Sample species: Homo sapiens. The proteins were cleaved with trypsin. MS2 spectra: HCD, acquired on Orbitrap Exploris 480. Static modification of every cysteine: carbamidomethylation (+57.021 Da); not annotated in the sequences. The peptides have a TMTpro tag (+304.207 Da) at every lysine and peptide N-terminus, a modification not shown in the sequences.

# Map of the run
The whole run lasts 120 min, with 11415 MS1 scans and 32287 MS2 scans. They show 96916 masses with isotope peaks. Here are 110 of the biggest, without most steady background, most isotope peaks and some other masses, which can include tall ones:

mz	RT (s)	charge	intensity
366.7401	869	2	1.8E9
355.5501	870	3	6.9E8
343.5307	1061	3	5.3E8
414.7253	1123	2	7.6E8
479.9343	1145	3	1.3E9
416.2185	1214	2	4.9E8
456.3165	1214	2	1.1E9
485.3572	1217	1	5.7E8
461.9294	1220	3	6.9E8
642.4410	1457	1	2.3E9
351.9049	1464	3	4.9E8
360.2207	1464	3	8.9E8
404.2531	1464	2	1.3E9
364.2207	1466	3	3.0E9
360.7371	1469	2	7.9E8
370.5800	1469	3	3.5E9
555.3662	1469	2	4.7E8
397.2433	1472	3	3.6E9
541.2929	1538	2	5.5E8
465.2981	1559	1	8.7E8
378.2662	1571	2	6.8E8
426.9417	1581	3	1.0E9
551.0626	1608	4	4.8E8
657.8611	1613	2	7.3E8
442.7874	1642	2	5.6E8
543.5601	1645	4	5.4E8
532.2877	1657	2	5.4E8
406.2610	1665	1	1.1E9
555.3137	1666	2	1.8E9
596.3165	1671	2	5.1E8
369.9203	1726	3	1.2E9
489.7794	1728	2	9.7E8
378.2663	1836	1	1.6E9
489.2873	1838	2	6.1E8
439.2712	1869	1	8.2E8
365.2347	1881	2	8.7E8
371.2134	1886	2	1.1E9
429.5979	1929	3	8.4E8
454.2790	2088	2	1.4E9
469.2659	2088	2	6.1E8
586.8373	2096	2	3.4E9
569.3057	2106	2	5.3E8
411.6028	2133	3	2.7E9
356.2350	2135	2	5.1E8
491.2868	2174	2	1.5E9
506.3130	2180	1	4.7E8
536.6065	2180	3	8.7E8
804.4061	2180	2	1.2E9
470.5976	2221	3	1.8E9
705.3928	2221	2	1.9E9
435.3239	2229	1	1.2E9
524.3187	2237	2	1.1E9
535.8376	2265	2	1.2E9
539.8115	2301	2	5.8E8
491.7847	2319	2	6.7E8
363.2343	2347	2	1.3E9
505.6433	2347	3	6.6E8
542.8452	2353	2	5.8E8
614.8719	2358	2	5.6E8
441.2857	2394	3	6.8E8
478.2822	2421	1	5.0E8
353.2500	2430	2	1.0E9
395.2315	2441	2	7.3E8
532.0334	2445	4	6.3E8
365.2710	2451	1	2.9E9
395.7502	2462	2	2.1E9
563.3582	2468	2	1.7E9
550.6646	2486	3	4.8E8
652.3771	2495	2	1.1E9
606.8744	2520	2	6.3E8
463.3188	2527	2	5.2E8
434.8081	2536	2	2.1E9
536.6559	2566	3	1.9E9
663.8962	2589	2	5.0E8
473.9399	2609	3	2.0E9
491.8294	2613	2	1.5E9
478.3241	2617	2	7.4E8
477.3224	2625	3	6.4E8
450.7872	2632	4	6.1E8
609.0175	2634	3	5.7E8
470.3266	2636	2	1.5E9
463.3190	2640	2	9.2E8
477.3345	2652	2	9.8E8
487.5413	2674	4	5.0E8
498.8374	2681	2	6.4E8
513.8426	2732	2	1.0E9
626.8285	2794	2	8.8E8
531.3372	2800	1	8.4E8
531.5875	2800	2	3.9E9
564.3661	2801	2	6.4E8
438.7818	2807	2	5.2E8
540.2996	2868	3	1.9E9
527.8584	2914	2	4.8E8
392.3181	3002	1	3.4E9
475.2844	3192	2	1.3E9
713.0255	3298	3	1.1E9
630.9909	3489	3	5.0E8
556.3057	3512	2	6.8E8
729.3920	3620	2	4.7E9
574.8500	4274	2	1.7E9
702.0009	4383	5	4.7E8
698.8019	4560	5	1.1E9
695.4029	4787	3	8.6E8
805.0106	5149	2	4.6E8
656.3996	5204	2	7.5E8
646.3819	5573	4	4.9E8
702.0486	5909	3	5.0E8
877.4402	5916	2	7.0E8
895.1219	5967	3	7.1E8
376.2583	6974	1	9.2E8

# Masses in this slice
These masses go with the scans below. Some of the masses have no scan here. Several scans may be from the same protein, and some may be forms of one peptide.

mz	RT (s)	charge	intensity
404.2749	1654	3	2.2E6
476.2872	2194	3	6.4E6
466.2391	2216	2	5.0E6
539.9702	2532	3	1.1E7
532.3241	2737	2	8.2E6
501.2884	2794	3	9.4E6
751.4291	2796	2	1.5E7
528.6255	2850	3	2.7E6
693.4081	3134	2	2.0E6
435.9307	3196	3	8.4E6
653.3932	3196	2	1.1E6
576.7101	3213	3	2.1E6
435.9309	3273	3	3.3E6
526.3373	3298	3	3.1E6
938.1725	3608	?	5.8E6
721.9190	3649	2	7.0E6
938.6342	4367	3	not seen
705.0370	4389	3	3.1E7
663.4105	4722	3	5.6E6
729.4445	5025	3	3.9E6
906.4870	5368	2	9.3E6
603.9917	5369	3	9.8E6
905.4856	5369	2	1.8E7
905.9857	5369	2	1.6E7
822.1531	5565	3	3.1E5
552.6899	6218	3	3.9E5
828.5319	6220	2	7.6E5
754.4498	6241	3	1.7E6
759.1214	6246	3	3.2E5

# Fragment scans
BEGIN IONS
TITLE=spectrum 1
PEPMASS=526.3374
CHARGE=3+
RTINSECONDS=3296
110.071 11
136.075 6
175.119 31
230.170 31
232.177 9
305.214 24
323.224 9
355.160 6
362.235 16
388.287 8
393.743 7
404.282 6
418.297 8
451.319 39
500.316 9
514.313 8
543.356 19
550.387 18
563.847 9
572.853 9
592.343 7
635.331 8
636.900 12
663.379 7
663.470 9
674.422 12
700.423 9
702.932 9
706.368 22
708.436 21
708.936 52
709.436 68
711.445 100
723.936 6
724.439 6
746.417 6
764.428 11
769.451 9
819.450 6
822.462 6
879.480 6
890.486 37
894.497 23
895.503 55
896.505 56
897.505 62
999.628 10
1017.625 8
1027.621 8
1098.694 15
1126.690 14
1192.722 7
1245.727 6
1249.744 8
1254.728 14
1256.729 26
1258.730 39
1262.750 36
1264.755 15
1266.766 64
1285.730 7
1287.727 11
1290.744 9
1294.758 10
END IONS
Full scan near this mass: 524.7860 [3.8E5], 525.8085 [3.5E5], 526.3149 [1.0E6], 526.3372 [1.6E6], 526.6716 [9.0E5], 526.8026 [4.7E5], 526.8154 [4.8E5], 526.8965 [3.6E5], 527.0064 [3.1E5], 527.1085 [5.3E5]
Annotation: 451.319 -> y1 +K | 550.387 -> y2 +V | 663.470 -> y3 +L | 1017.625 -> y6 +PQ(+0.98)Q | 404.282 -> b1 +V | 393.743 -> b4(2+) +RPQ(+0.98) | 1027.621 -> b6 +QL | 514.313 -> b6(2+) | 1126.690 -> b7 +V | 563.847 -> b7(2+) | 543.356 -> b2-NH3 | 769.451 -> b4-NH3 | 897.505 -> b5-NH3 | 999.628 -> a6 | 1098.694 -> a7 | 305.214 -> cleaved tag
Assignment: VRPQ(+0.98)QLVK (high)
Source protein: Inter-alpha-trypsin inhibitor heavy chain H4 (ITIH4, Q14624)

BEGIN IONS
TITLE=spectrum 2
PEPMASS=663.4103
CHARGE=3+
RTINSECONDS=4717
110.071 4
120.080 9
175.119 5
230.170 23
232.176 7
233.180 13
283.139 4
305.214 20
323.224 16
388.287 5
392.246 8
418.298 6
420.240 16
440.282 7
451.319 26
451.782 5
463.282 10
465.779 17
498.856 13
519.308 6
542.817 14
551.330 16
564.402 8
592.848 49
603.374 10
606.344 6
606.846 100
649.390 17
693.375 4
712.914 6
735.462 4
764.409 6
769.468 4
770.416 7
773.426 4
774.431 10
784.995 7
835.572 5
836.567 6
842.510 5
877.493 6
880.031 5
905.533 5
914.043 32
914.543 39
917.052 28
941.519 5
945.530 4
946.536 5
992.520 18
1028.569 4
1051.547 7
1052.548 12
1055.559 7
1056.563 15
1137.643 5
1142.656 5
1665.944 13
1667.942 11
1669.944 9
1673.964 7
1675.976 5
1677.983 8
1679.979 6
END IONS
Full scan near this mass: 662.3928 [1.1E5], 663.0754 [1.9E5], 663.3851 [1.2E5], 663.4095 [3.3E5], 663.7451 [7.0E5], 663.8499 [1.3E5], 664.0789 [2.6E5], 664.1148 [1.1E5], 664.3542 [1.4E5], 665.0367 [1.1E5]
Annotation: 451.319 -> y1 +K | 564.402 -> y2 +L | 498.856 -> y3(2+) +K | 735.462 -> y8(2+) | 784.995 -> y9(2+) +V | 420.240 -> b1 +D | 519.308 -> b2 +V | 606.344 -> b3 +S | 693.375 -> b4 +S | 764.409 -> b5 +A | 877.493 -> b6 +L | 992.520 -> b7 +D | 712.914 -> b8(2+) +K | 392.246 -> a1 | 305.214 -> cleaved tag
Assignment: DVSSALDKLK (very high)
Source protein: Apolipoprotein C-I (APOC1, P02654)

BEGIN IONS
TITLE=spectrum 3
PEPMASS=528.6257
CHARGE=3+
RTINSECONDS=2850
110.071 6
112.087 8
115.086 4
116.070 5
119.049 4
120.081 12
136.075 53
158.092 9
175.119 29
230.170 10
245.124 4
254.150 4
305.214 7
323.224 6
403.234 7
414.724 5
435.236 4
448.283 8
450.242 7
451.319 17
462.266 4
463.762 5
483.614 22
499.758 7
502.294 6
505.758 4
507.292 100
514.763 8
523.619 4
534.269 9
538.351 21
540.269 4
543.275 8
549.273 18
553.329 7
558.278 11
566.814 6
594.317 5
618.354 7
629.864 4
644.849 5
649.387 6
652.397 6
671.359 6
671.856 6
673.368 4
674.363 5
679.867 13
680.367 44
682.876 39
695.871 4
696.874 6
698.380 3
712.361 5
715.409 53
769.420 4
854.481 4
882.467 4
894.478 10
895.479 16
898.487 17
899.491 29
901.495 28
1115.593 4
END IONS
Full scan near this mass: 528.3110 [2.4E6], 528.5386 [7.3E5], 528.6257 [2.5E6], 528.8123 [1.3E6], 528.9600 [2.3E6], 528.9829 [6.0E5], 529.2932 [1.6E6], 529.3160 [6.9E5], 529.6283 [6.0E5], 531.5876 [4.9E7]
Annotation: 175.119 -> y1 +R | 462.266 -> y4 +LSS | 618.354 -> y6 +GV | 715.409 -> y7 +P | 566.814 -> y10(2+) +NFR | 435.236 -> b4(2+) | 158.092 -> y1-NH3 | 245.124 -> y2-NH3 | 698.380 -> y7-NH3 | 854.481 -> y8-NH3 | 1115.593 -> y10-NH3 | 502.294 -> b2-CH4SO | 507.292 -> prec-CH4SO(3+) | 254.150 -> int(PGV) | 112.087 -> R-NH3 immonium | 120.081 -> F immonium | 305.214 -> cleaved tag
Assignment: M(+15.99)NFRPGVLSSR (very high)
Source protein: Inter-alpha-trypsin inhibitor heavy chain H4 (ITIH4, Q14624)

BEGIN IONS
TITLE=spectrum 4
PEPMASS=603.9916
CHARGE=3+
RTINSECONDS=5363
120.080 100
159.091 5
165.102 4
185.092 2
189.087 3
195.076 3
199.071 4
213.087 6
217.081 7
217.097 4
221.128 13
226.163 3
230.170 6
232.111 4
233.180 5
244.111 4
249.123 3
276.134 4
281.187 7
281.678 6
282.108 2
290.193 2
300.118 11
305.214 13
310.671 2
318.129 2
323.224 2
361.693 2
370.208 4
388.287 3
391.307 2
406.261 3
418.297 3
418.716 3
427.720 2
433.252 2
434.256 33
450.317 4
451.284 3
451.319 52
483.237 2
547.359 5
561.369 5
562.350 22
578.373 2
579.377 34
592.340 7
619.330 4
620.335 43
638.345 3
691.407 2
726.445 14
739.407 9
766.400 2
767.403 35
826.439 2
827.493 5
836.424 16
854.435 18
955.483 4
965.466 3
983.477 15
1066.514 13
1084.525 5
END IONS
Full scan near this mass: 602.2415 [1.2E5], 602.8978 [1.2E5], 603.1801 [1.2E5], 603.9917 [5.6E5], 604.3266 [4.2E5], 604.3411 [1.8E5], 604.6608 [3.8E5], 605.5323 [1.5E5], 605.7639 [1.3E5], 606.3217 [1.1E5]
Annotation: 451.319 -> y1 +K | 226.163 -> y1(2+) | 579.377 -> y2 +Q | 290.193 -> y2(2+) | 726.445 -> y3 +F | 827.493 -> y4 +T | 434.256 -> b1 +E | 620.335 -> b2 +W | 767.403 -> b3 +F | 854.435 -> b4 +S | 983.477 -> b5 +E | 1084.525 -> b6 +T | 561.369 -> y2-H2O | 562.350 -> y2-NH3 | 281.678 -> y2-NH3(2+) | 836.424 -> b4-H2O | 965.466 -> b5-H2O | 1066.514 -> b6-H2O | 406.261 -> a1 | 592.340 -> a2 | 739.407 -> a3 | 826.439 -> a4 | 955.483 -> a5 | 189.087 -> int(SE-CO) | 199.071 -> int(SE-H2O) | 217.081 -> int(SE) | 221.128 -> int(TF-CO) | 249.123 -> int(TF) | 276.134 -> int(FQ) | 300.118 -> int(SET-H2O) | 318.129 -> int(SET) | 120.080 -> F immonium | 159.091 -> W immonium | 305.214 -> cleaved tag
Assignment: EWFSETFQK (very high)
Source protein: Apolipoprotein C-I (APOC1, P02654)

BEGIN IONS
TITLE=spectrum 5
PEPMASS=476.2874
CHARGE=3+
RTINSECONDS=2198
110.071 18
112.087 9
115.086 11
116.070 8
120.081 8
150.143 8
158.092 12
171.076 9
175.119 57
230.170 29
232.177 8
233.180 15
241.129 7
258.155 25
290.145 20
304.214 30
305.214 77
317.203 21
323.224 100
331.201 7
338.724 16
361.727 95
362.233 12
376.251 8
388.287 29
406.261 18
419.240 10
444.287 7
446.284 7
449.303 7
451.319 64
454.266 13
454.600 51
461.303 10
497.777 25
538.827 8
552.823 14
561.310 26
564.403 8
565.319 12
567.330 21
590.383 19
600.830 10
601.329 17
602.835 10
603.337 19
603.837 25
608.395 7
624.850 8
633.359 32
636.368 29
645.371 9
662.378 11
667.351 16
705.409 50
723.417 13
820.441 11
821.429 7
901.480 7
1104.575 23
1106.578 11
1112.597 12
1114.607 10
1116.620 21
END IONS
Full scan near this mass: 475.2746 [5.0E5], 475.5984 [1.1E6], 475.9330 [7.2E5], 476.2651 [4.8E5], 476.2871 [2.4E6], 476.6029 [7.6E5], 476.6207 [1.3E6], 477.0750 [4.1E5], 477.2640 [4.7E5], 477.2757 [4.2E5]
Annotation: 451.319 -> y1 +K | 304.214 -> y2(2+) +R | 361.727 -> y3(2+) +D | 419.240 -> y4(2+) +D | 406.261 -> b1 +T | 590.383 -> b3 +AL | 705.409 -> b4 +D | 820.441 -> b5 +D | 449.303 -> a2 | 112.087 -> R-NH3 immonium | 305.214 -> cleaved tag
Assignment: TALDDRK (very high)
Source protein: Sulfhydryl oxidase 1 (QSOX1, O00391)

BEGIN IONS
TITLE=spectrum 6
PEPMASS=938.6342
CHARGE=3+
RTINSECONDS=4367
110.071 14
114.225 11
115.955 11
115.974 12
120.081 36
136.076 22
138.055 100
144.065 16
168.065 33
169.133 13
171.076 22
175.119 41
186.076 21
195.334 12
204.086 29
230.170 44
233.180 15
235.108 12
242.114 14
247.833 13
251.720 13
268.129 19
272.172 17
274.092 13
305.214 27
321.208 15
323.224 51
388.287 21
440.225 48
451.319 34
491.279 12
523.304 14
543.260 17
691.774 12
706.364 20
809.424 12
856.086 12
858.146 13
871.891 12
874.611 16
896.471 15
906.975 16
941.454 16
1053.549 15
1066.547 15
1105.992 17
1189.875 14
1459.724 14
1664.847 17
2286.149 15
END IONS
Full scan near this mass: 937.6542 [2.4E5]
Annotation: none made
Assignment: none found

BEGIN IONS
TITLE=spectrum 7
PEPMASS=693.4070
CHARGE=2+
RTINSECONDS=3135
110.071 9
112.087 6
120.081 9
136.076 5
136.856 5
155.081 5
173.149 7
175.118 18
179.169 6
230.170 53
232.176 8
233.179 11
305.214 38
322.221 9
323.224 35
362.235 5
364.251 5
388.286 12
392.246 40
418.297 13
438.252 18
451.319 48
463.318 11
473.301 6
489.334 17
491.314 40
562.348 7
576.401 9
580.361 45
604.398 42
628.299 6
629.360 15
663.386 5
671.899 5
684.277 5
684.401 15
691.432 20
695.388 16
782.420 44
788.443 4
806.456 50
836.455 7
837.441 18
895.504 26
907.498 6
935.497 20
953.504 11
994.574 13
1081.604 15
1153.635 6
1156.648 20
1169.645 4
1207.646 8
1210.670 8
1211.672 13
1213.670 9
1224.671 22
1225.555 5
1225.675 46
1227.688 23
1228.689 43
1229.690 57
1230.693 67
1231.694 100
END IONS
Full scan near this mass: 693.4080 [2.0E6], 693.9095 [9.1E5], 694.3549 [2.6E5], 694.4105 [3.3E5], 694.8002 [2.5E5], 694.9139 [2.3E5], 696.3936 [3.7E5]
Annotation: 451.319 -> y1 +K | 580.361 -> y2 +E | 695.388 -> y3 +D | 782.420 -> y4 +S | 895.504 -> y5 +I | 994.574 -> y6 +V | 392.246 -> b1 +S | 491.314 -> b2 +V | 604.398 -> b3 +I | 691.432 -> b4 +S | 806.456 -> b5 +D | 935.497 -> b6 +E | 562.348 -> y2-H2O | 473.301 -> b2-H2O | 788.443 -> b5-H2O | 364.251 -> a1 | 463.318 -> a2 | 576.401 -> a3 | 907.498 -> a6 | 684.401 -> prec-H2O(2+) | 305.214 -> cleaved tag
Assignment: SVISDEK (very high)
Source protein: Synemin (SYNM, O15061)

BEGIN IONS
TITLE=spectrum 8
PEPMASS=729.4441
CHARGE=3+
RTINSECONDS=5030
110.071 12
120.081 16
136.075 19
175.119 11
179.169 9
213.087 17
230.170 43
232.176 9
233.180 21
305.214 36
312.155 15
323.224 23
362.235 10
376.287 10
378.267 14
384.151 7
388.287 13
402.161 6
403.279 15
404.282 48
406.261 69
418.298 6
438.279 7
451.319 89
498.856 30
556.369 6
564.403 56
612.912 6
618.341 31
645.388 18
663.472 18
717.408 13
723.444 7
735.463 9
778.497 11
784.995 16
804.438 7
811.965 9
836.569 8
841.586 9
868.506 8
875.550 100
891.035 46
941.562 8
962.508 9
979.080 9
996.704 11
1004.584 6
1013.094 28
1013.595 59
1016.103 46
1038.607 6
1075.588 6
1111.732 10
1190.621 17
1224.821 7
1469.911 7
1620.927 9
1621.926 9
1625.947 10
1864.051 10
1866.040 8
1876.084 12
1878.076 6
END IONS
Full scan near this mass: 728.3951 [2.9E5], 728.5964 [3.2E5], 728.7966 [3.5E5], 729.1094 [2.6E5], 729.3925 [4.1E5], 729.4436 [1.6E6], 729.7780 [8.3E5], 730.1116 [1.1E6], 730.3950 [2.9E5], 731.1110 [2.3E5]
Relative to scan 2, this peptide measures about 198.10 Da heavier. Shared peaks include scan 2's y1, y2, y3(2+), y8(2+) and y9(2+). Shifted by that mass: scan 2's b1 to 618.341 (b3 here), b2 to 717.408 (b4 here), b3 to 804.438 (b5 here), b5 to 962.508 (b7 here), b6 to 1075.588 (b8 here).
Annotation: 451.319 -> y1 +K | 564.403 -> y2 +L | 996.704 -> y3 +K | 498.856 -> y3(2+) | 1111.732 -> y4 +D | 556.369 -> y4(2+) | 1224.821 -> y5 +L | 612.912 -> y5(2+) | 1469.911 -> y8 +SSA | 735.463 -> y8(2+) | 784.995 -> y9(2+) +V | 891.035 -> y11(2+) +PD | 406.261 -> b1 +T | 618.341 -> b3 +PD | 717.408 -> b4 +V | 804.438 -> b5 +S | 962.508 -> b7 +SA | 1075.588 -> b8 +L | 1190.621 -> b9 +D | 811.965 -> b10(2+) +K | 868.506 -> b11(2+) +L | 378.267 -> a1 | 723.444 -> prec-H2O(3+) | 312.155 -> int(PDV) | 305.214 -> cleaved tag
Assignment: TPDVSSALDKLK (very high)
Source protein: Apolipoprotein C-I (APOC1, P02654)

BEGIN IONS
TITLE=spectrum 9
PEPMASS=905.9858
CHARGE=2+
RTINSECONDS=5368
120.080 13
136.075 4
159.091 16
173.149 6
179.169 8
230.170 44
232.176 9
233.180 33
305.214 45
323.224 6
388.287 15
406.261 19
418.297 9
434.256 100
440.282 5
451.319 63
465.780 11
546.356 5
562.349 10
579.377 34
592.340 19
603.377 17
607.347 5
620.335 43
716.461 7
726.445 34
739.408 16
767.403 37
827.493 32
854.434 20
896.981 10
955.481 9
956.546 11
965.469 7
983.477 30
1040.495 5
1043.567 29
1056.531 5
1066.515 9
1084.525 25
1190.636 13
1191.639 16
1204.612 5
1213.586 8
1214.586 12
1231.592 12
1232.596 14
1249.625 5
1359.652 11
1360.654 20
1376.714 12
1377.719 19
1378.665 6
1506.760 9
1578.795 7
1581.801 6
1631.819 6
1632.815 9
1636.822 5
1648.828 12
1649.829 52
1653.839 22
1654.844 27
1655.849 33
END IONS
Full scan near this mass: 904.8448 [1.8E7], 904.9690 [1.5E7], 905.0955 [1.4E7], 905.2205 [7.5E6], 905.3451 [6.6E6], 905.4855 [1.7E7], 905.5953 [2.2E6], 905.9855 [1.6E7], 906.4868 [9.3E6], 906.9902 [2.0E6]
Annotation: 451.319 -> y1 +K | 579.377 -> y2 +Q | 726.445 -> y3 +F | 827.493 -> y4 +T | 1043.567 -> y6 +SE | 1190.636 -> y7 +F | 1376.714 -> y8 +W | 434.256 -> b1 +E | 620.335 -> b2 +W | 767.403 -> b3 +F | 854.434 -> b4 +S | 983.477 -> b5 +E | 1084.525 -> b6 +T | 1231.592 -> b7 +F | 1359.652 -> b8 +Q | 562.349 -> y2-NH3 | 965.469 -> b5-H2O | 1066.515 -> b6-H2O | 1213.586 -> b7-H2O | 406.261 -> a1 | 592.340 -> a2 | 739.408 -> a3 | 955.481 -> a5 | 1056.531 -> a6 | 120.080 -> F immonium | 159.091 -> W immonium | 305.214 -> cleaved tag | 1191.639 -> y7 M+1 | 1214.586 -> b7-H2O M+1 | 1232.596 -> b7 M+1 | 1360.654 -> b8 M+1 | 1377.719 -> y8 M+1
Assignment: EWFSETFQK at M+1 (very high)
Source protein: Apolipoprotein C-I (APOC1, P02654)

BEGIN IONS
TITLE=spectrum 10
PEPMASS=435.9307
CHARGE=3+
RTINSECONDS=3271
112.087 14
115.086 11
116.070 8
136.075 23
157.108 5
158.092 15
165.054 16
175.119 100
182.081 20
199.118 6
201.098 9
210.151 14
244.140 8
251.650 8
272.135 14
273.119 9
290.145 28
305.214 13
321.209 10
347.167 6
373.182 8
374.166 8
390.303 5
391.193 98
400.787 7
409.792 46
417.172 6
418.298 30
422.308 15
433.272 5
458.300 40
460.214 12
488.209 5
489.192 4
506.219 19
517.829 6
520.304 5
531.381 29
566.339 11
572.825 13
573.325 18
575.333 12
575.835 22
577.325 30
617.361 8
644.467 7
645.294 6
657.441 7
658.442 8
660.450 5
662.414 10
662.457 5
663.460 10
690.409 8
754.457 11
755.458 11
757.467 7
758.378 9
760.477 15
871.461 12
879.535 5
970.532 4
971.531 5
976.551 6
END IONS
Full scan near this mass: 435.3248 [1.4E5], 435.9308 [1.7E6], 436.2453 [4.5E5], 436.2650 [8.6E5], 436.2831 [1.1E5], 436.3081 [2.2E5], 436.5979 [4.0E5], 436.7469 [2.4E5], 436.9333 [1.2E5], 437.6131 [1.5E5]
Annotation: 175.119 -> y1 +R | 290.145 -> y2 +D | 391.193 -> y3 +T | 506.219 -> y4 +D | 418.298 -> b1 +L | 531.381 -> b2 +L | 644.467 -> b3 +L | 400.787 -> b4(2+) +R | 458.300 -> b5(2+) +D | 566.339 -> b7(2+) +TD | 157.108 -> y1-H2O | 158.092 -> y1-NH3 | 272.135 -> y2-H2O | 273.119 -> y2-NH3 | 373.182 -> y3-H2O | 374.166 -> y3-NH3 | 488.209 -> y4-H2O | 489.192 -> y4-NH3 | 645.294 -> y5-NH3 | 758.378 -> y6-NH3 | 871.461 -> y7-NH3 | 390.303 -> a1 | 112.087 -> R-NH3 immonium | 305.214 -> cleaved tag
Assignment: LLLRDTDR (very high)
Source protein: Inter-alpha-trypsin inhibitor heavy chain H4 (ITIH4, Q14624)

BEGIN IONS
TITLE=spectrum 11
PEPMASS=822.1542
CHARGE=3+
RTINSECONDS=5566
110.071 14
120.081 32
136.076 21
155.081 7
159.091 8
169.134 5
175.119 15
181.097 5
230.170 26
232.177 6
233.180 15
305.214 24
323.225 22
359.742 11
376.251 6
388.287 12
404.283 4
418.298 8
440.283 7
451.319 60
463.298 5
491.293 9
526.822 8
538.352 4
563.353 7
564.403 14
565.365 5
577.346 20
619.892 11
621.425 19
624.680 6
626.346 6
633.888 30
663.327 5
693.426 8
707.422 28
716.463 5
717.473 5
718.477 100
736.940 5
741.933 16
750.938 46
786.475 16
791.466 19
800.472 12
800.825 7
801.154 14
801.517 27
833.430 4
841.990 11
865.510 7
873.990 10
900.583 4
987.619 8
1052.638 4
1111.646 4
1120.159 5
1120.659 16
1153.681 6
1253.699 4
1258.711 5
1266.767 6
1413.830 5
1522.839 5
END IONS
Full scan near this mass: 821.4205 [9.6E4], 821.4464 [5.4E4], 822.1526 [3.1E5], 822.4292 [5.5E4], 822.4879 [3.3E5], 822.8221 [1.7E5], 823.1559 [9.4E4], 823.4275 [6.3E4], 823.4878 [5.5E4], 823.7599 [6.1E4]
Annotation: 451.319 -> y1 +K | 564.403 -> y2 +L | 621.425 -> y3 +G | 718.477 -> y4 +P | 359.742 -> y4(2+) | 865.510 -> y5 +M(+15.99) | 491.293 -> b1 +W | 1052.638 -> b3 +KE | 526.822 -> b3(2+) | 1153.681 -> b4 +T | 577.346 -> b4(2+) | 1266.767 -> b5 +L | 633.888 -> b5(2+) | 1413.830 -> b6 +F | 707.422 -> b6(2+) | 750.938 -> b7(2+) +S | 800.472 -> b8(2+) +V | 873.990 -> b9(2+) +M(+15.99) | 801.517 -> y5-CH4SO | 900.583 -> y6-CH4SO | 987.619 -> y7-CH4SO | 741.933 -> b7-H2O(2+) | 791.466 -> b8-H2O(2+) | 463.298 -> a1 | 800.825 -> prec-CH4SO(3+) | 155.081 -> int(PG) | 120.081 -> F immonium | 159.091 -> W immonium | 305.214 -> cleaved tag | 801.154 -> prec-CH4SO(3+) M+1
Assignment: WKETLFSVM(+15.99)PGLK (very high)
Source protein: Inter-alpha-trypsin inhibitor heavy chain H4 (ITIH4, Q14624)

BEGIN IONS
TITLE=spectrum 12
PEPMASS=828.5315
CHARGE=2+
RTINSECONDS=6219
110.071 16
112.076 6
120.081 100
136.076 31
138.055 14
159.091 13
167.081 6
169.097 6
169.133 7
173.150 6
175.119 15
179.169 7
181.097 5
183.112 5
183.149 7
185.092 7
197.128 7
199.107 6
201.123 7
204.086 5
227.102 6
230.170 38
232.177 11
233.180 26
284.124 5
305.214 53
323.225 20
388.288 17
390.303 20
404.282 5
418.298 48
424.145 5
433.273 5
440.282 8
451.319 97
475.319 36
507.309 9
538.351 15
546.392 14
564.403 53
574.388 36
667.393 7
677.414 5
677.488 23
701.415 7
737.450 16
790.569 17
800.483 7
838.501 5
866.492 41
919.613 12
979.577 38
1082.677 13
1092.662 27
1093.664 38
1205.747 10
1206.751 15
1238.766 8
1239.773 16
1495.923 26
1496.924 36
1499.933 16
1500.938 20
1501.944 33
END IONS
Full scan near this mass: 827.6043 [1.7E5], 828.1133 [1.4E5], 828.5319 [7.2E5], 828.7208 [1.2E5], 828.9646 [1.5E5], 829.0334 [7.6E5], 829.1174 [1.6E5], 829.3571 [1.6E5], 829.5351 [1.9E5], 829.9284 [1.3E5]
Annotation: 451.319 -> y1 +K | 564.403 -> y2 +L | 677.488 -> y3 +L | 790.569 -> y4 +L | 919.613 -> y5 +E | 1082.677 -> y6 +Y | 1238.766 -> y8 +GV | 418.298 -> b1 +L | 475.319 -> b2 +G | 574.388 -> b3 +V | 737.450 -> b4 +Y | 866.492 -> b5 +E | 979.577 -> b6 +L | 1092.662 -> b7 +L | 1205.747 -> b8 +L | 390.303 -> a1 | 546.392 -> a3 | 838.501 -> a5 | 136.076 -> Y immonium | 305.214 -> cleaved tag
Assignment: LGVYELLLK (very high)
Source protein: Inter-alpha-trypsin inhibitor heavy chain H4 (ITIH4, Q14624)

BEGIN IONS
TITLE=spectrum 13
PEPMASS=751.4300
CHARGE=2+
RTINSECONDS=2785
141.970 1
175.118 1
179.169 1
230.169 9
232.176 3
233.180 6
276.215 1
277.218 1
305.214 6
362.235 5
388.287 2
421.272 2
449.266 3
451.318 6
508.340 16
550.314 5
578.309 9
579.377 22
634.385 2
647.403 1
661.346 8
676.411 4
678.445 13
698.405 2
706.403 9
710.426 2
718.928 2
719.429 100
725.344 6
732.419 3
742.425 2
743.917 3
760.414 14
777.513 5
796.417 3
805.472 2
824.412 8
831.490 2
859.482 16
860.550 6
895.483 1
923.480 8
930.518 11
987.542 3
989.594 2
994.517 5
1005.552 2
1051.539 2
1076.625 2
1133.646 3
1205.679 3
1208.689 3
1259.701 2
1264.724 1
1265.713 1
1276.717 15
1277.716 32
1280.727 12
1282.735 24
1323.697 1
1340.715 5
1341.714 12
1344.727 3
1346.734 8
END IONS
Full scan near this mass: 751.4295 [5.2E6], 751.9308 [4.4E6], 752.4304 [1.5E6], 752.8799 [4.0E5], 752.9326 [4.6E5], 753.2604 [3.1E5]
Annotation: 451.318 -> y1 +K | 508.340 -> y2 +G | 579.377 -> y3 +A | 678.445 -> y4 +V | 777.513 -> y5 +V | 362.235 -> b1 +G | 449.266 -> b2 +S | 578.309 -> b3 +E | 725.344 -> b4 +M(+15.99) | 824.412 -> b5 +V | 923.480 -> b6 +V | 994.517 -> b7 +A | 1051.539 -> b8 +G | 860.550 -> y6-CH4SO | 989.594 -> y7-CH4SO | 1076.625 -> y8-CH4SO | 661.346 -> b4-CH4SO | 760.414 -> b5-CH4SO | 859.482 -> b6-CH4SO | 930.518 -> b7-CH4SO | 987.542 -> b8-CH4SO | 421.272 -> a2 | 550.314 -> a3 | 796.417 -> a5 | 895.483 -> a6 | 719.429 -> prec-CH4SO(2+) | 742.425 -> prec-H2O(2+) | 305.214 -> cleaved tag
Assignment: GSEM(+15.99)VVAGK (very high)
Source protein: Inter-alpha-trypsin inhibitor heavy chain H4 (ITIH4, Q14624)

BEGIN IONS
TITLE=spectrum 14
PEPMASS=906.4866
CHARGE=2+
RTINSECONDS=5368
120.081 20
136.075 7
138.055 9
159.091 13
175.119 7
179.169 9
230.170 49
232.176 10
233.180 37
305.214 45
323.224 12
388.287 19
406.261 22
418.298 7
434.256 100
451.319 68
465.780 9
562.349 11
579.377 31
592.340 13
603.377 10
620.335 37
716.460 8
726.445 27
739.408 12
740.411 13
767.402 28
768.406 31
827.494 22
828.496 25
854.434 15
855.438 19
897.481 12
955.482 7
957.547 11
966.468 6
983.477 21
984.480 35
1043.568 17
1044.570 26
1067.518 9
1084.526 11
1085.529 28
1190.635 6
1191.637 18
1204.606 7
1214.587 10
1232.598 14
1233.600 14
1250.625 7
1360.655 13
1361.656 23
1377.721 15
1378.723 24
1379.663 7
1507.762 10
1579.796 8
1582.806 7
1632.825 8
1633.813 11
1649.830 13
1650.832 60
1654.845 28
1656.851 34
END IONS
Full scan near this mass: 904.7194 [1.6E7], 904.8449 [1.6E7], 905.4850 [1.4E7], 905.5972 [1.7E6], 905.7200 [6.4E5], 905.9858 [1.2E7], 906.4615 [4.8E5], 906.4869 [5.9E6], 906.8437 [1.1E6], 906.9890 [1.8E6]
Annotation: 451.319 -> y1 +K | 579.377 -> y2 +Q | 726.445 -> y3 +F | 827.494 -> y4 +T | 1043.568 -> y6 +SE | 1190.635 -> y7 +F | 434.256 -> b1 +E | 620.335 -> b2 +W | 767.402 -> b3 +F | 854.434 -> b4 +S | 983.477 -> b5 +E | 1084.526 -> b6 +T | 562.349 -> y2-NH3 | 406.261 -> a1 | 592.340 -> a2 | 739.408 -> a3 | 955.482 -> a5 | 120.081 -> F immonium | 159.091 -> W immonium | 305.214 -> cleaved tag | 740.411 -> a3 M+1 | 768.406 -> b3 M+1 | 828.496 -> y4 M+1 | 855.438 -> b4 M+1 | 984.480 -> b5 M+1 | 1044.570 -> y6 M+1 | 1085.529 -> b6 M+1 | 1191.637 -> y7 M+1
Assignment: EWFSETFQK at M+2 (very high)
Source protein: Apolipoprotein C-I (APOC1, P02654)

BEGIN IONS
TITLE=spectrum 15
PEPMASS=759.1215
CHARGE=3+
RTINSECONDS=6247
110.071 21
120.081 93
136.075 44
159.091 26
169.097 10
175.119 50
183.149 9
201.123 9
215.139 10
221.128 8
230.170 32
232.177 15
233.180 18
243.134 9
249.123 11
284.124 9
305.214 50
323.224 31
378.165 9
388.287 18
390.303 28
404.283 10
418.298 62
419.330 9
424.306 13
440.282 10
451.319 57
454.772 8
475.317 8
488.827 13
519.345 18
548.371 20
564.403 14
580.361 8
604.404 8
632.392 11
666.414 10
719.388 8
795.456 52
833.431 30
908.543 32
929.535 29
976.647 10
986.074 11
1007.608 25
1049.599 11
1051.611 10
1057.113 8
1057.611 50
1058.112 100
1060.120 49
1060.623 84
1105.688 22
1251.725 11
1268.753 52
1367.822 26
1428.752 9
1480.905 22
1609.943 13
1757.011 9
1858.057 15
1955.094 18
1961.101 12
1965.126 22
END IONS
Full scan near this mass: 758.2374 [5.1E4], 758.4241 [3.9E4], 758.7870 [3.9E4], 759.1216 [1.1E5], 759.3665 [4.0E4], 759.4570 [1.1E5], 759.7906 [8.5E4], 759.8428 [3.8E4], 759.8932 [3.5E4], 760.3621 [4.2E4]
Annotation: 175.119 -> y1 +R | 976.647 -> y5 | 488.827 -> y5(2+) | 1105.688 -> y6 +E | 1268.753 -> y7 +Y | 1367.822 -> y8 +V | 1480.905 -> y9 +L | 1609.943 -> y10 +E | 1757.011 -> y11 +F | 1858.057 -> y12 +T | 929.535 -> y12(2+) | 418.298 -> b1 +I | 519.345 -> b2 +T | 666.414 -> b3 +F | 795.456 -> b4 +E | 908.543 -> b5 +L | 1007.608 -> b6 +V | 1251.725 -> y7-NH3 | 390.303 -> a1 | 215.139 -> int(EL-CO) | 221.128 -> int(TF-CO) | 243.134 -> int(EL) | 249.123 -> int(TF) | 378.165 -> int(TFE) | 120.081 -> F immonium | 136.075 -> Y immonium | 305.214 -> cleaved tag
Assignment: ITFELVYEE(+14.02)LLKR (moderate)
Source protein: Inter-alpha-trypsin inhibitor heavy chain H4 (ITIH4, Q14624), if the peptide is right

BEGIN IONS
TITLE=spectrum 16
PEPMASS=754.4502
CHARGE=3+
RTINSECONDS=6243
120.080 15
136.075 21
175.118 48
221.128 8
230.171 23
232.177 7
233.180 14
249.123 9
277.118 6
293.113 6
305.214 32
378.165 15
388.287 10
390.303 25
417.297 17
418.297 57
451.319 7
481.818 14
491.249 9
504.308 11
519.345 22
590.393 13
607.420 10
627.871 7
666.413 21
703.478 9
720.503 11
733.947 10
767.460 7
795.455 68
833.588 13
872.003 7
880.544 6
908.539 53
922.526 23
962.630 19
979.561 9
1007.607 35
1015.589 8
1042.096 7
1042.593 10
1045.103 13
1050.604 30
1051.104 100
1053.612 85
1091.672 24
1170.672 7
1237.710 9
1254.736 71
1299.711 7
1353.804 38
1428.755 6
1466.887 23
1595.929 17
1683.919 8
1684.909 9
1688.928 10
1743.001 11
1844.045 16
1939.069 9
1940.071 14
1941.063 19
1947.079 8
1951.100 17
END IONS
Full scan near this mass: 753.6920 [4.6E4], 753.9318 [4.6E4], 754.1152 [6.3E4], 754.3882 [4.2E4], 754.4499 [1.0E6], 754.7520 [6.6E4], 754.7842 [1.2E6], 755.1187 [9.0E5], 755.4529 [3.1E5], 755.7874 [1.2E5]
Annotation: 175.118 -> y1 +R | 607.420 -> y2 +K | 720.503 -> y3 +L | 833.588 -> y4 +L | 417.297 -> y4(2+) | 962.630 -> y5 +E | 481.818 -> y5(2+) | 1091.672 -> y6 +E | 1254.736 -> y7 +Y | 627.871 -> y7(2+) | 1353.804 -> y8 +V | 1466.887 -> y9 +L | 733.947 -> y9(2+) | 1595.929 -> y10 +E | 1743.001 -> y11 +F | 872.003 -> y11(2+) | 1844.045 -> y12 +T | 922.526 -> y12(2+) | 418.297 -> b1 +I | 519.345 -> b2 +T | 666.413 -> b3 +F | 795.455 -> b4 +E | 908.539 -> b5 +L | 1007.607 -> b6 +V | 1170.672 -> b7 +Y | 1299.711 -> b8 +E | 1428.755 -> b9 +E | 590.393 -> y2-NH3 | 703.478 -> y3-NH3 | 1237.710 -> y7-NH3 | 390.303 -> a1 | 767.460 -> a4 | 880.544 -> a5 | 221.128 -> int(TF-CO) | 249.123 -> int(TF) | 277.118 -> int(FE) | 293.113 -> int(YE) | 378.165 -> int(TFE) | 491.249 -> int(TFEL) | 120.080 -> F immonium | 136.075 -> Y immonium | 305.214 -> cleaved tag
Assignment: ITFELVYEELLKR (very high)
Source protein: Inter-alpha-trypsin inhibitor heavy chain H4 (ITIH4, Q14624)

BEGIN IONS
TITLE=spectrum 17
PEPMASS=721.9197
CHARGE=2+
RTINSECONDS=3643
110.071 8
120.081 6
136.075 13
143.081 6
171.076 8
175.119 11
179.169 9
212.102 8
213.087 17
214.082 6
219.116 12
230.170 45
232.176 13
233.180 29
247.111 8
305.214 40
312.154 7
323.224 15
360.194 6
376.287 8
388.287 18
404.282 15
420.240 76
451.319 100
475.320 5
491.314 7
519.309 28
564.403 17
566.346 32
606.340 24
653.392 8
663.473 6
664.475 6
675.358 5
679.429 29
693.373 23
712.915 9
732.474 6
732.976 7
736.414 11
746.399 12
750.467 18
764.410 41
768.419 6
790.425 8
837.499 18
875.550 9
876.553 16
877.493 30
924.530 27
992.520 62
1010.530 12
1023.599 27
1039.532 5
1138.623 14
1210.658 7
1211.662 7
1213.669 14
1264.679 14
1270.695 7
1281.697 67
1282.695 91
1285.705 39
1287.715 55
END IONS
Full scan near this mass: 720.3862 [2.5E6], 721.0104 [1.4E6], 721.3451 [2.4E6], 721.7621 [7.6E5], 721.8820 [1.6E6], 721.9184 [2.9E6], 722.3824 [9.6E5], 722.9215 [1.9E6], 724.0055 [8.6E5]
Against scan 2, this peptide measures about 545.38 Da lighter. Recurring here: that scan's b1, b2, b3, b4, b5, b6, b7 and y1.
Annotation: 451.319 -> y1 +K | 566.346 -> y2 +D | 679.429 -> y3 +L | 750.467 -> y4 +A | 837.499 -> y5 +S | 924.530 -> y6 +S | 1023.599 -> y7 +V | 420.240 -> b1 +D | 519.309 -> b2 +V | 606.340 -> b3 +S | 693.373 -> b4 +S | 764.410 -> b5 +A | 877.493 -> b6 +L | 992.520 -> b7 +D | 675.358 -> b4-H2O | 746.399 -> b5-H2O | 491.314 -> a2 | 736.414 -> a5 | 712.915 -> prec-H2O(2+) | 305.214 -> cleaved tag
Assignment: DVSSALDK (very high)
Source protein: Apolipoprotein C-I (APOC1, P02654)

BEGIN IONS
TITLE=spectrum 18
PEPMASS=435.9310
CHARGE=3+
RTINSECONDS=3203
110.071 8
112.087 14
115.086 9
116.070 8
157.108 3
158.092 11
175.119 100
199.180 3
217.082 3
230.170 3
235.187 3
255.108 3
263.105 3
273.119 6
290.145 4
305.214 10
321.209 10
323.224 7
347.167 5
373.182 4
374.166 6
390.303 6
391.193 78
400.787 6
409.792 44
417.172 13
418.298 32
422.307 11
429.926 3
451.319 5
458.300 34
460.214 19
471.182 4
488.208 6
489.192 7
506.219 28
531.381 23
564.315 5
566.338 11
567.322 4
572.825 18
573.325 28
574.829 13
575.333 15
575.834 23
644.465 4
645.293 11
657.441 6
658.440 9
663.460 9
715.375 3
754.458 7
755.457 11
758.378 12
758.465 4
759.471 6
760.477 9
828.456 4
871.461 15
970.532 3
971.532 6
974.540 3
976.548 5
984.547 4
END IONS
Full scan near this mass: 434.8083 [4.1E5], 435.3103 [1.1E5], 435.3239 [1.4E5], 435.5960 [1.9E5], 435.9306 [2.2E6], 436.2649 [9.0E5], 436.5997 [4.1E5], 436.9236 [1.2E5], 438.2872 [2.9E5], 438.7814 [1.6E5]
The same precursor as scan 10. Recurring here: that scan's b3, b4(2+), b5(2+), b7(2+), y1, y2, y3 and y4.
Annotation: 175.119 -> y1 +R | 290.145 -> y2 +D | 391.193 -> y3 +T | 506.219 -> y4 +D | 418.298 -> b1 +L | 531.381 -> b2 +L | 644.465 -> b3 +L | 400.787 -> b4(2+) +R | 458.300 -> b5(2+) +D | 566.338 -> b7(2+) +TD | 157.108 -> y1-H2O | 158.092 -> y1-NH3 | 273.119 -> y2-NH3 | 373.182 -> y3-H2O | 374.166 -> y3-NH3 | 488.208 -> y4-H2O | 489.192 -> y4-NH3 | 645.293 -> y5-NH3 | 758.378 -> y6-NH3 | 871.461 -> y7-NH3 | 390.303 -> a1 | 429.926 -> prec-H2O(3+) | 217.082 -> int(DT) | 112.087 -> R-NH3 immonium | 305.214 -> cleaved tag
Assignment: LLLRDTDR (very high)
Source protein: Inter-alpha-trypsin inhibitor heavy chain H4 (ITIH4, Q14624)

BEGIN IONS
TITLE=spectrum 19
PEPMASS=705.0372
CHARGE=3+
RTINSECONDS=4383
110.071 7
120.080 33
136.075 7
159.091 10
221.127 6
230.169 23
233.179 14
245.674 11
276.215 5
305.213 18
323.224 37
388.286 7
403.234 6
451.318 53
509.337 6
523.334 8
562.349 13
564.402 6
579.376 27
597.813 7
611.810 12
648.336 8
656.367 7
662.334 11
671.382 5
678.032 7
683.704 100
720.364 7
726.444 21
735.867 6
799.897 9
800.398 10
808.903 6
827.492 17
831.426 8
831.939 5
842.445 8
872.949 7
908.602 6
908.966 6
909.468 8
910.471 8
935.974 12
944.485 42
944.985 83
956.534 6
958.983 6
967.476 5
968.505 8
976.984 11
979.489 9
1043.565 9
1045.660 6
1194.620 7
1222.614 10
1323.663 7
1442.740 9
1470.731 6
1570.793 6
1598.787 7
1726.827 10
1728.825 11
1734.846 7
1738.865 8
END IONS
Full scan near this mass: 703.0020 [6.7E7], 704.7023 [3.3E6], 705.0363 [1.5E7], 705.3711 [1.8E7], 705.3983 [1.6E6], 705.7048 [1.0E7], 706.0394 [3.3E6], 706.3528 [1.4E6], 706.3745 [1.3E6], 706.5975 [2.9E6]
Relative to scan 4, this peptide measures about 303.14 Da heavier. The peaks in common include that scan's y1, y2, y3 and y4.
Annotation: 451.318 -> y1 +K | 579.376 -> y2 +Q | 726.444 -> y3 +F | 827.492 -> y4 +T | 956.534 -> y5 +E | 1043.565 -> y6 +S | 831.426 -> y10(2+) | 562.349 -> y2-NH3 | 720.364 -> b3-NH3 | 1222.614 -> b7-CH4SO | 1323.663 -> b8-CH4SO | 1470.731 -> b9-CH4SO | 1598.787 -> b10-CH4SO | 683.704 -> prec-CH4SO(3+) | 120.080 -> F immonium | 159.091 -> W immonium | 305.213 -> cleaved tag
Assignment: M(+15.99)REWFSETFQK (very high)
Source protein: Apolipoprotein C-I (APOC1, P02654)

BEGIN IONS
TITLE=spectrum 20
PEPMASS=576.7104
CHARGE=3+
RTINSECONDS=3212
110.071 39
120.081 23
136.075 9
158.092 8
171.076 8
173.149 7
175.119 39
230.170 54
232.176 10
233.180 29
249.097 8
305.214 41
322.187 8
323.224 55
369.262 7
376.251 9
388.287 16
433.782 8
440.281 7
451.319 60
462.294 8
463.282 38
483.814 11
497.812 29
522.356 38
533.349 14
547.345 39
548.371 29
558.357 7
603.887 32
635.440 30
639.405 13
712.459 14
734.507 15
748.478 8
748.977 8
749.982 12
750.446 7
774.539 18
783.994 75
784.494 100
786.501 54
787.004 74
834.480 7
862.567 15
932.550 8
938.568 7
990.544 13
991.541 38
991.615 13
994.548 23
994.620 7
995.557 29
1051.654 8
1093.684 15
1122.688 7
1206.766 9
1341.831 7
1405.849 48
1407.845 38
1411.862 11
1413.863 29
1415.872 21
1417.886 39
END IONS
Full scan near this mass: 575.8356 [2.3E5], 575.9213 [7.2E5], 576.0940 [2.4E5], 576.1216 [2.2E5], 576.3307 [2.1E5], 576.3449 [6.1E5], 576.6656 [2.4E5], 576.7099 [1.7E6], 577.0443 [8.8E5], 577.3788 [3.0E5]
Annotation: 451.319 -> y1 +K | 522.356 -> y2 +A | 635.440 -> y3 +L | 734.507 -> y4 +V | 862.567 -> y6 +GA | 991.615 -> y7 +E | 369.262 -> b1(2+) +K | 433.782 -> b2(2+) +E | 462.294 -> b3(2+) +G | 994.620 -> b4 +A | 497.812 -> b4(2+) | 1093.684 -> b5 +V | 547.345 -> b5(2+) | 1206.766 -> b6 +L | 603.887 -> b6(2+) | 639.405 -> b7(2+) +A | 305.214 -> cleaved tag
Assignment: KEGAVLAK (very high)
Source protein: Sulfhydryl oxidase 1 (QSOX1, O00391)

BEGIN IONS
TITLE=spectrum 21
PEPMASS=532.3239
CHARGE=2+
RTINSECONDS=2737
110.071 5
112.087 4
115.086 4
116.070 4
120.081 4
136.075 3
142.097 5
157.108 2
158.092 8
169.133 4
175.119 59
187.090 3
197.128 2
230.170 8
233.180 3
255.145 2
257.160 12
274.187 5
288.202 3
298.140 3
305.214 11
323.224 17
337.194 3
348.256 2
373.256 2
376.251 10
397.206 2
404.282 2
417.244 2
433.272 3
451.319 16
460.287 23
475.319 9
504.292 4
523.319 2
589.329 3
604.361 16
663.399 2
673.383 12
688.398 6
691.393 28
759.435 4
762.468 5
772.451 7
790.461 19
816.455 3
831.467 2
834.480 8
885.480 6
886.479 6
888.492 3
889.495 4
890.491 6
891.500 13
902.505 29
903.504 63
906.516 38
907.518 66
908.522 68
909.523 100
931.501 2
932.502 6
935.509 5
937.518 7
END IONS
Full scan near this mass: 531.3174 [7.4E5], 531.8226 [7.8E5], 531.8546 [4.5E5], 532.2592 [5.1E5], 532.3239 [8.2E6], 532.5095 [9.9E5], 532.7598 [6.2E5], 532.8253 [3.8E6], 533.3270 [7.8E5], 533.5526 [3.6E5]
Annotation: 175.119 -> y1 +R | 274.187 -> y2 +V | 373.256 -> y3 +V | 460.287 -> y4 +S | 589.329 -> y5 +E | 688.398 -> y6 +V | 376.251 -> b1 +A | 475.319 -> b2 +V | 604.361 -> b3 +E | 691.393 -> b4 +S | 790.461 -> b5 +V | 157.108 -> y1-H2O | 158.092 -> y1-NH3 | 257.160 -> y2-NH3 | 673.383 -> b4-H2O | 772.451 -> b5-H2O | 348.256 -> a1 | 663.399 -> a4 | 762.468 -> a5 | 523.319 -> prec-H2O(2+) | 112.087 -> R-NH3 immonium | 305.214 -> cleaved tag
Assignment: AVESVVR (very high)
Source protein: Synemin (SYNM, O15061) (or a close relative)

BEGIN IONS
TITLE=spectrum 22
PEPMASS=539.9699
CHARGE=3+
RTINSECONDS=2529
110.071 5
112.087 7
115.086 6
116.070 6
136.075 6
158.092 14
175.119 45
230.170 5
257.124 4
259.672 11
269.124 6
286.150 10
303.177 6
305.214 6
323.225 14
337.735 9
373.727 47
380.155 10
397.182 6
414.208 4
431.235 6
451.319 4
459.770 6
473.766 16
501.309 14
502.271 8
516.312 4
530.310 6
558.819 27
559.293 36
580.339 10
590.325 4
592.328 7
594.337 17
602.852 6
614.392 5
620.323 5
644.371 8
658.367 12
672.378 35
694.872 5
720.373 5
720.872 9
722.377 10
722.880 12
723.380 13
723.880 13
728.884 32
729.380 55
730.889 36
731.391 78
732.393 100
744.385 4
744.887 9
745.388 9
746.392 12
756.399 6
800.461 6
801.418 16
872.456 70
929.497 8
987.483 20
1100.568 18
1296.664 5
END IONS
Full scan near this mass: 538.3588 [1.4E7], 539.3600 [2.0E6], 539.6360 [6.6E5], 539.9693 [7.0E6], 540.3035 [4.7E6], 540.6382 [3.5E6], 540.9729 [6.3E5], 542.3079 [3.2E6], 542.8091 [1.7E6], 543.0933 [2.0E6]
Annotation: 175.119 -> y1 +R | 303.177 -> y2 +Q | 431.235 -> y3 +Q | 502.271 -> y4 +A | 559.293 -> y5 +G | 672.378 -> y6 +L | 801.418 -> y7 +E | 872.456 -> y8 +A | 987.483 -> y9 +D | 1100.568 -> y10 +L | 259.672 -> b2(2+) +GR | 373.727 -> b4(2+) +LD | 473.766 -> b6(2+) +AE | 530.310 -> b7(2+) +L | 558.819 -> b8(2+) +G | 594.337 -> b9(2+) +A | 658.367 -> b10(2+) +Q | 158.092 -> y1-NH3 | 286.150 -> y2-NH3 | 414.208 -> y3-NH3 | 620.323 -> y11-NH3(2+) | 501.309 -> b2-NH3 | 614.392 -> b3-NH3 | 800.461 -> b5-NH3 | 929.497 -> b6-NH3 | 257.124 -> int(QQ) | 112.087 -> R-NH3 immonium | 305.214 -> cleaved tag
Assignment: GRLDAELGAQQR (very high)
Source protein: Synemin (SYNM, O15061)

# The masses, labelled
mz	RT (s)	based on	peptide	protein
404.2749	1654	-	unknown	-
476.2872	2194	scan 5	TALDDRK	QSOX1
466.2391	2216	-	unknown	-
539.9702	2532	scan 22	GRLDAELGAQQR	SYNM
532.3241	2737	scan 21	AVESVVR	SYNM (or a close relative)
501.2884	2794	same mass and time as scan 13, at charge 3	GSEM(+15.99)VVAGK	ITIH4
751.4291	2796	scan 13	GSEM(+15.99)VVAGK	ITIH4
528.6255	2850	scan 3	M(+15.99)NFRPGVLSSR	ITIH4
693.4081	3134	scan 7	SVISDEK	SYNM
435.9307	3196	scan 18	LLLRDTDR	ITIH4
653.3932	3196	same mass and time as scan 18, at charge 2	LLLRDTDR	ITIH4
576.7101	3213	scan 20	KEGAVLAK	QSOX1
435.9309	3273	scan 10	LLLRDTDR	ITIH4
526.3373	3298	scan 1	VRPQ(+0.98)QLVK	ITIH4
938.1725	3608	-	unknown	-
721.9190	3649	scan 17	DVSSALDK	APOC1
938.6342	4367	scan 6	unknown	-
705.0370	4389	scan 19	M(+15.99)REWFSETFQK	APOC1
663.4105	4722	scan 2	DVSSALDKLK	APOC1
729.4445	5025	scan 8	TPDVSSALDKLK	APOC1
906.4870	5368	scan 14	EWFSETFQK at M+2	APOC1
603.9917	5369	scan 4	EWFSETFQK	APOC1
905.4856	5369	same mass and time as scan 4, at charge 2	EWFSETFQK	APOC1
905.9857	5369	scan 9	EWFSETFQK at M+1	APOC1
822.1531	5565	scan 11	WKETLFSVM(+15.99)PGLK	ITIH4
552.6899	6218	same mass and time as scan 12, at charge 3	LGVYELLLK	ITIH4
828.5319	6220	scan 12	LGVYELLLK	ITIH4
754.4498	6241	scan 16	ITFELVYEELLKR	ITIH4
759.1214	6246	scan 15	ITFELVYEE(+14.02)LLKR (uncertain)	ITIH4, if the peptide is right

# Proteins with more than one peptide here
- Scans 1, 3, 10, 11, 12, 13, 16 and 18: 7 peptides of Inter-alpha-trypsin inhibitor heavy chain H4 (ITIH4, Q14624). These scans cover residues 140-152, 154-170, 488-496, 658-668, 814-826 and 859-866 of its 930 residues. Scan 15 may belong here too.
- Scans 2, 4, 8, 9, 14, 17 and 19: 5 peptides of Apolipoprotein C-I (APOC1, P02654). These scans cover residues 27-38 and 64-74 of its 83 residues.
- Scans 5 and 20: 2 peptides of Sulfhydryl oxidase 1 (QSOX1, O00391). These scans cover residues 373-386 of its 747 residues.
- Scans 7, 21 and 22: 3 peptides of Synemin (SYNM, O15061). These scans cover residues 107-118, 1030-1036 and 1540-1546 of its 1565 residues. 1 of the peptides could also come from a close relative.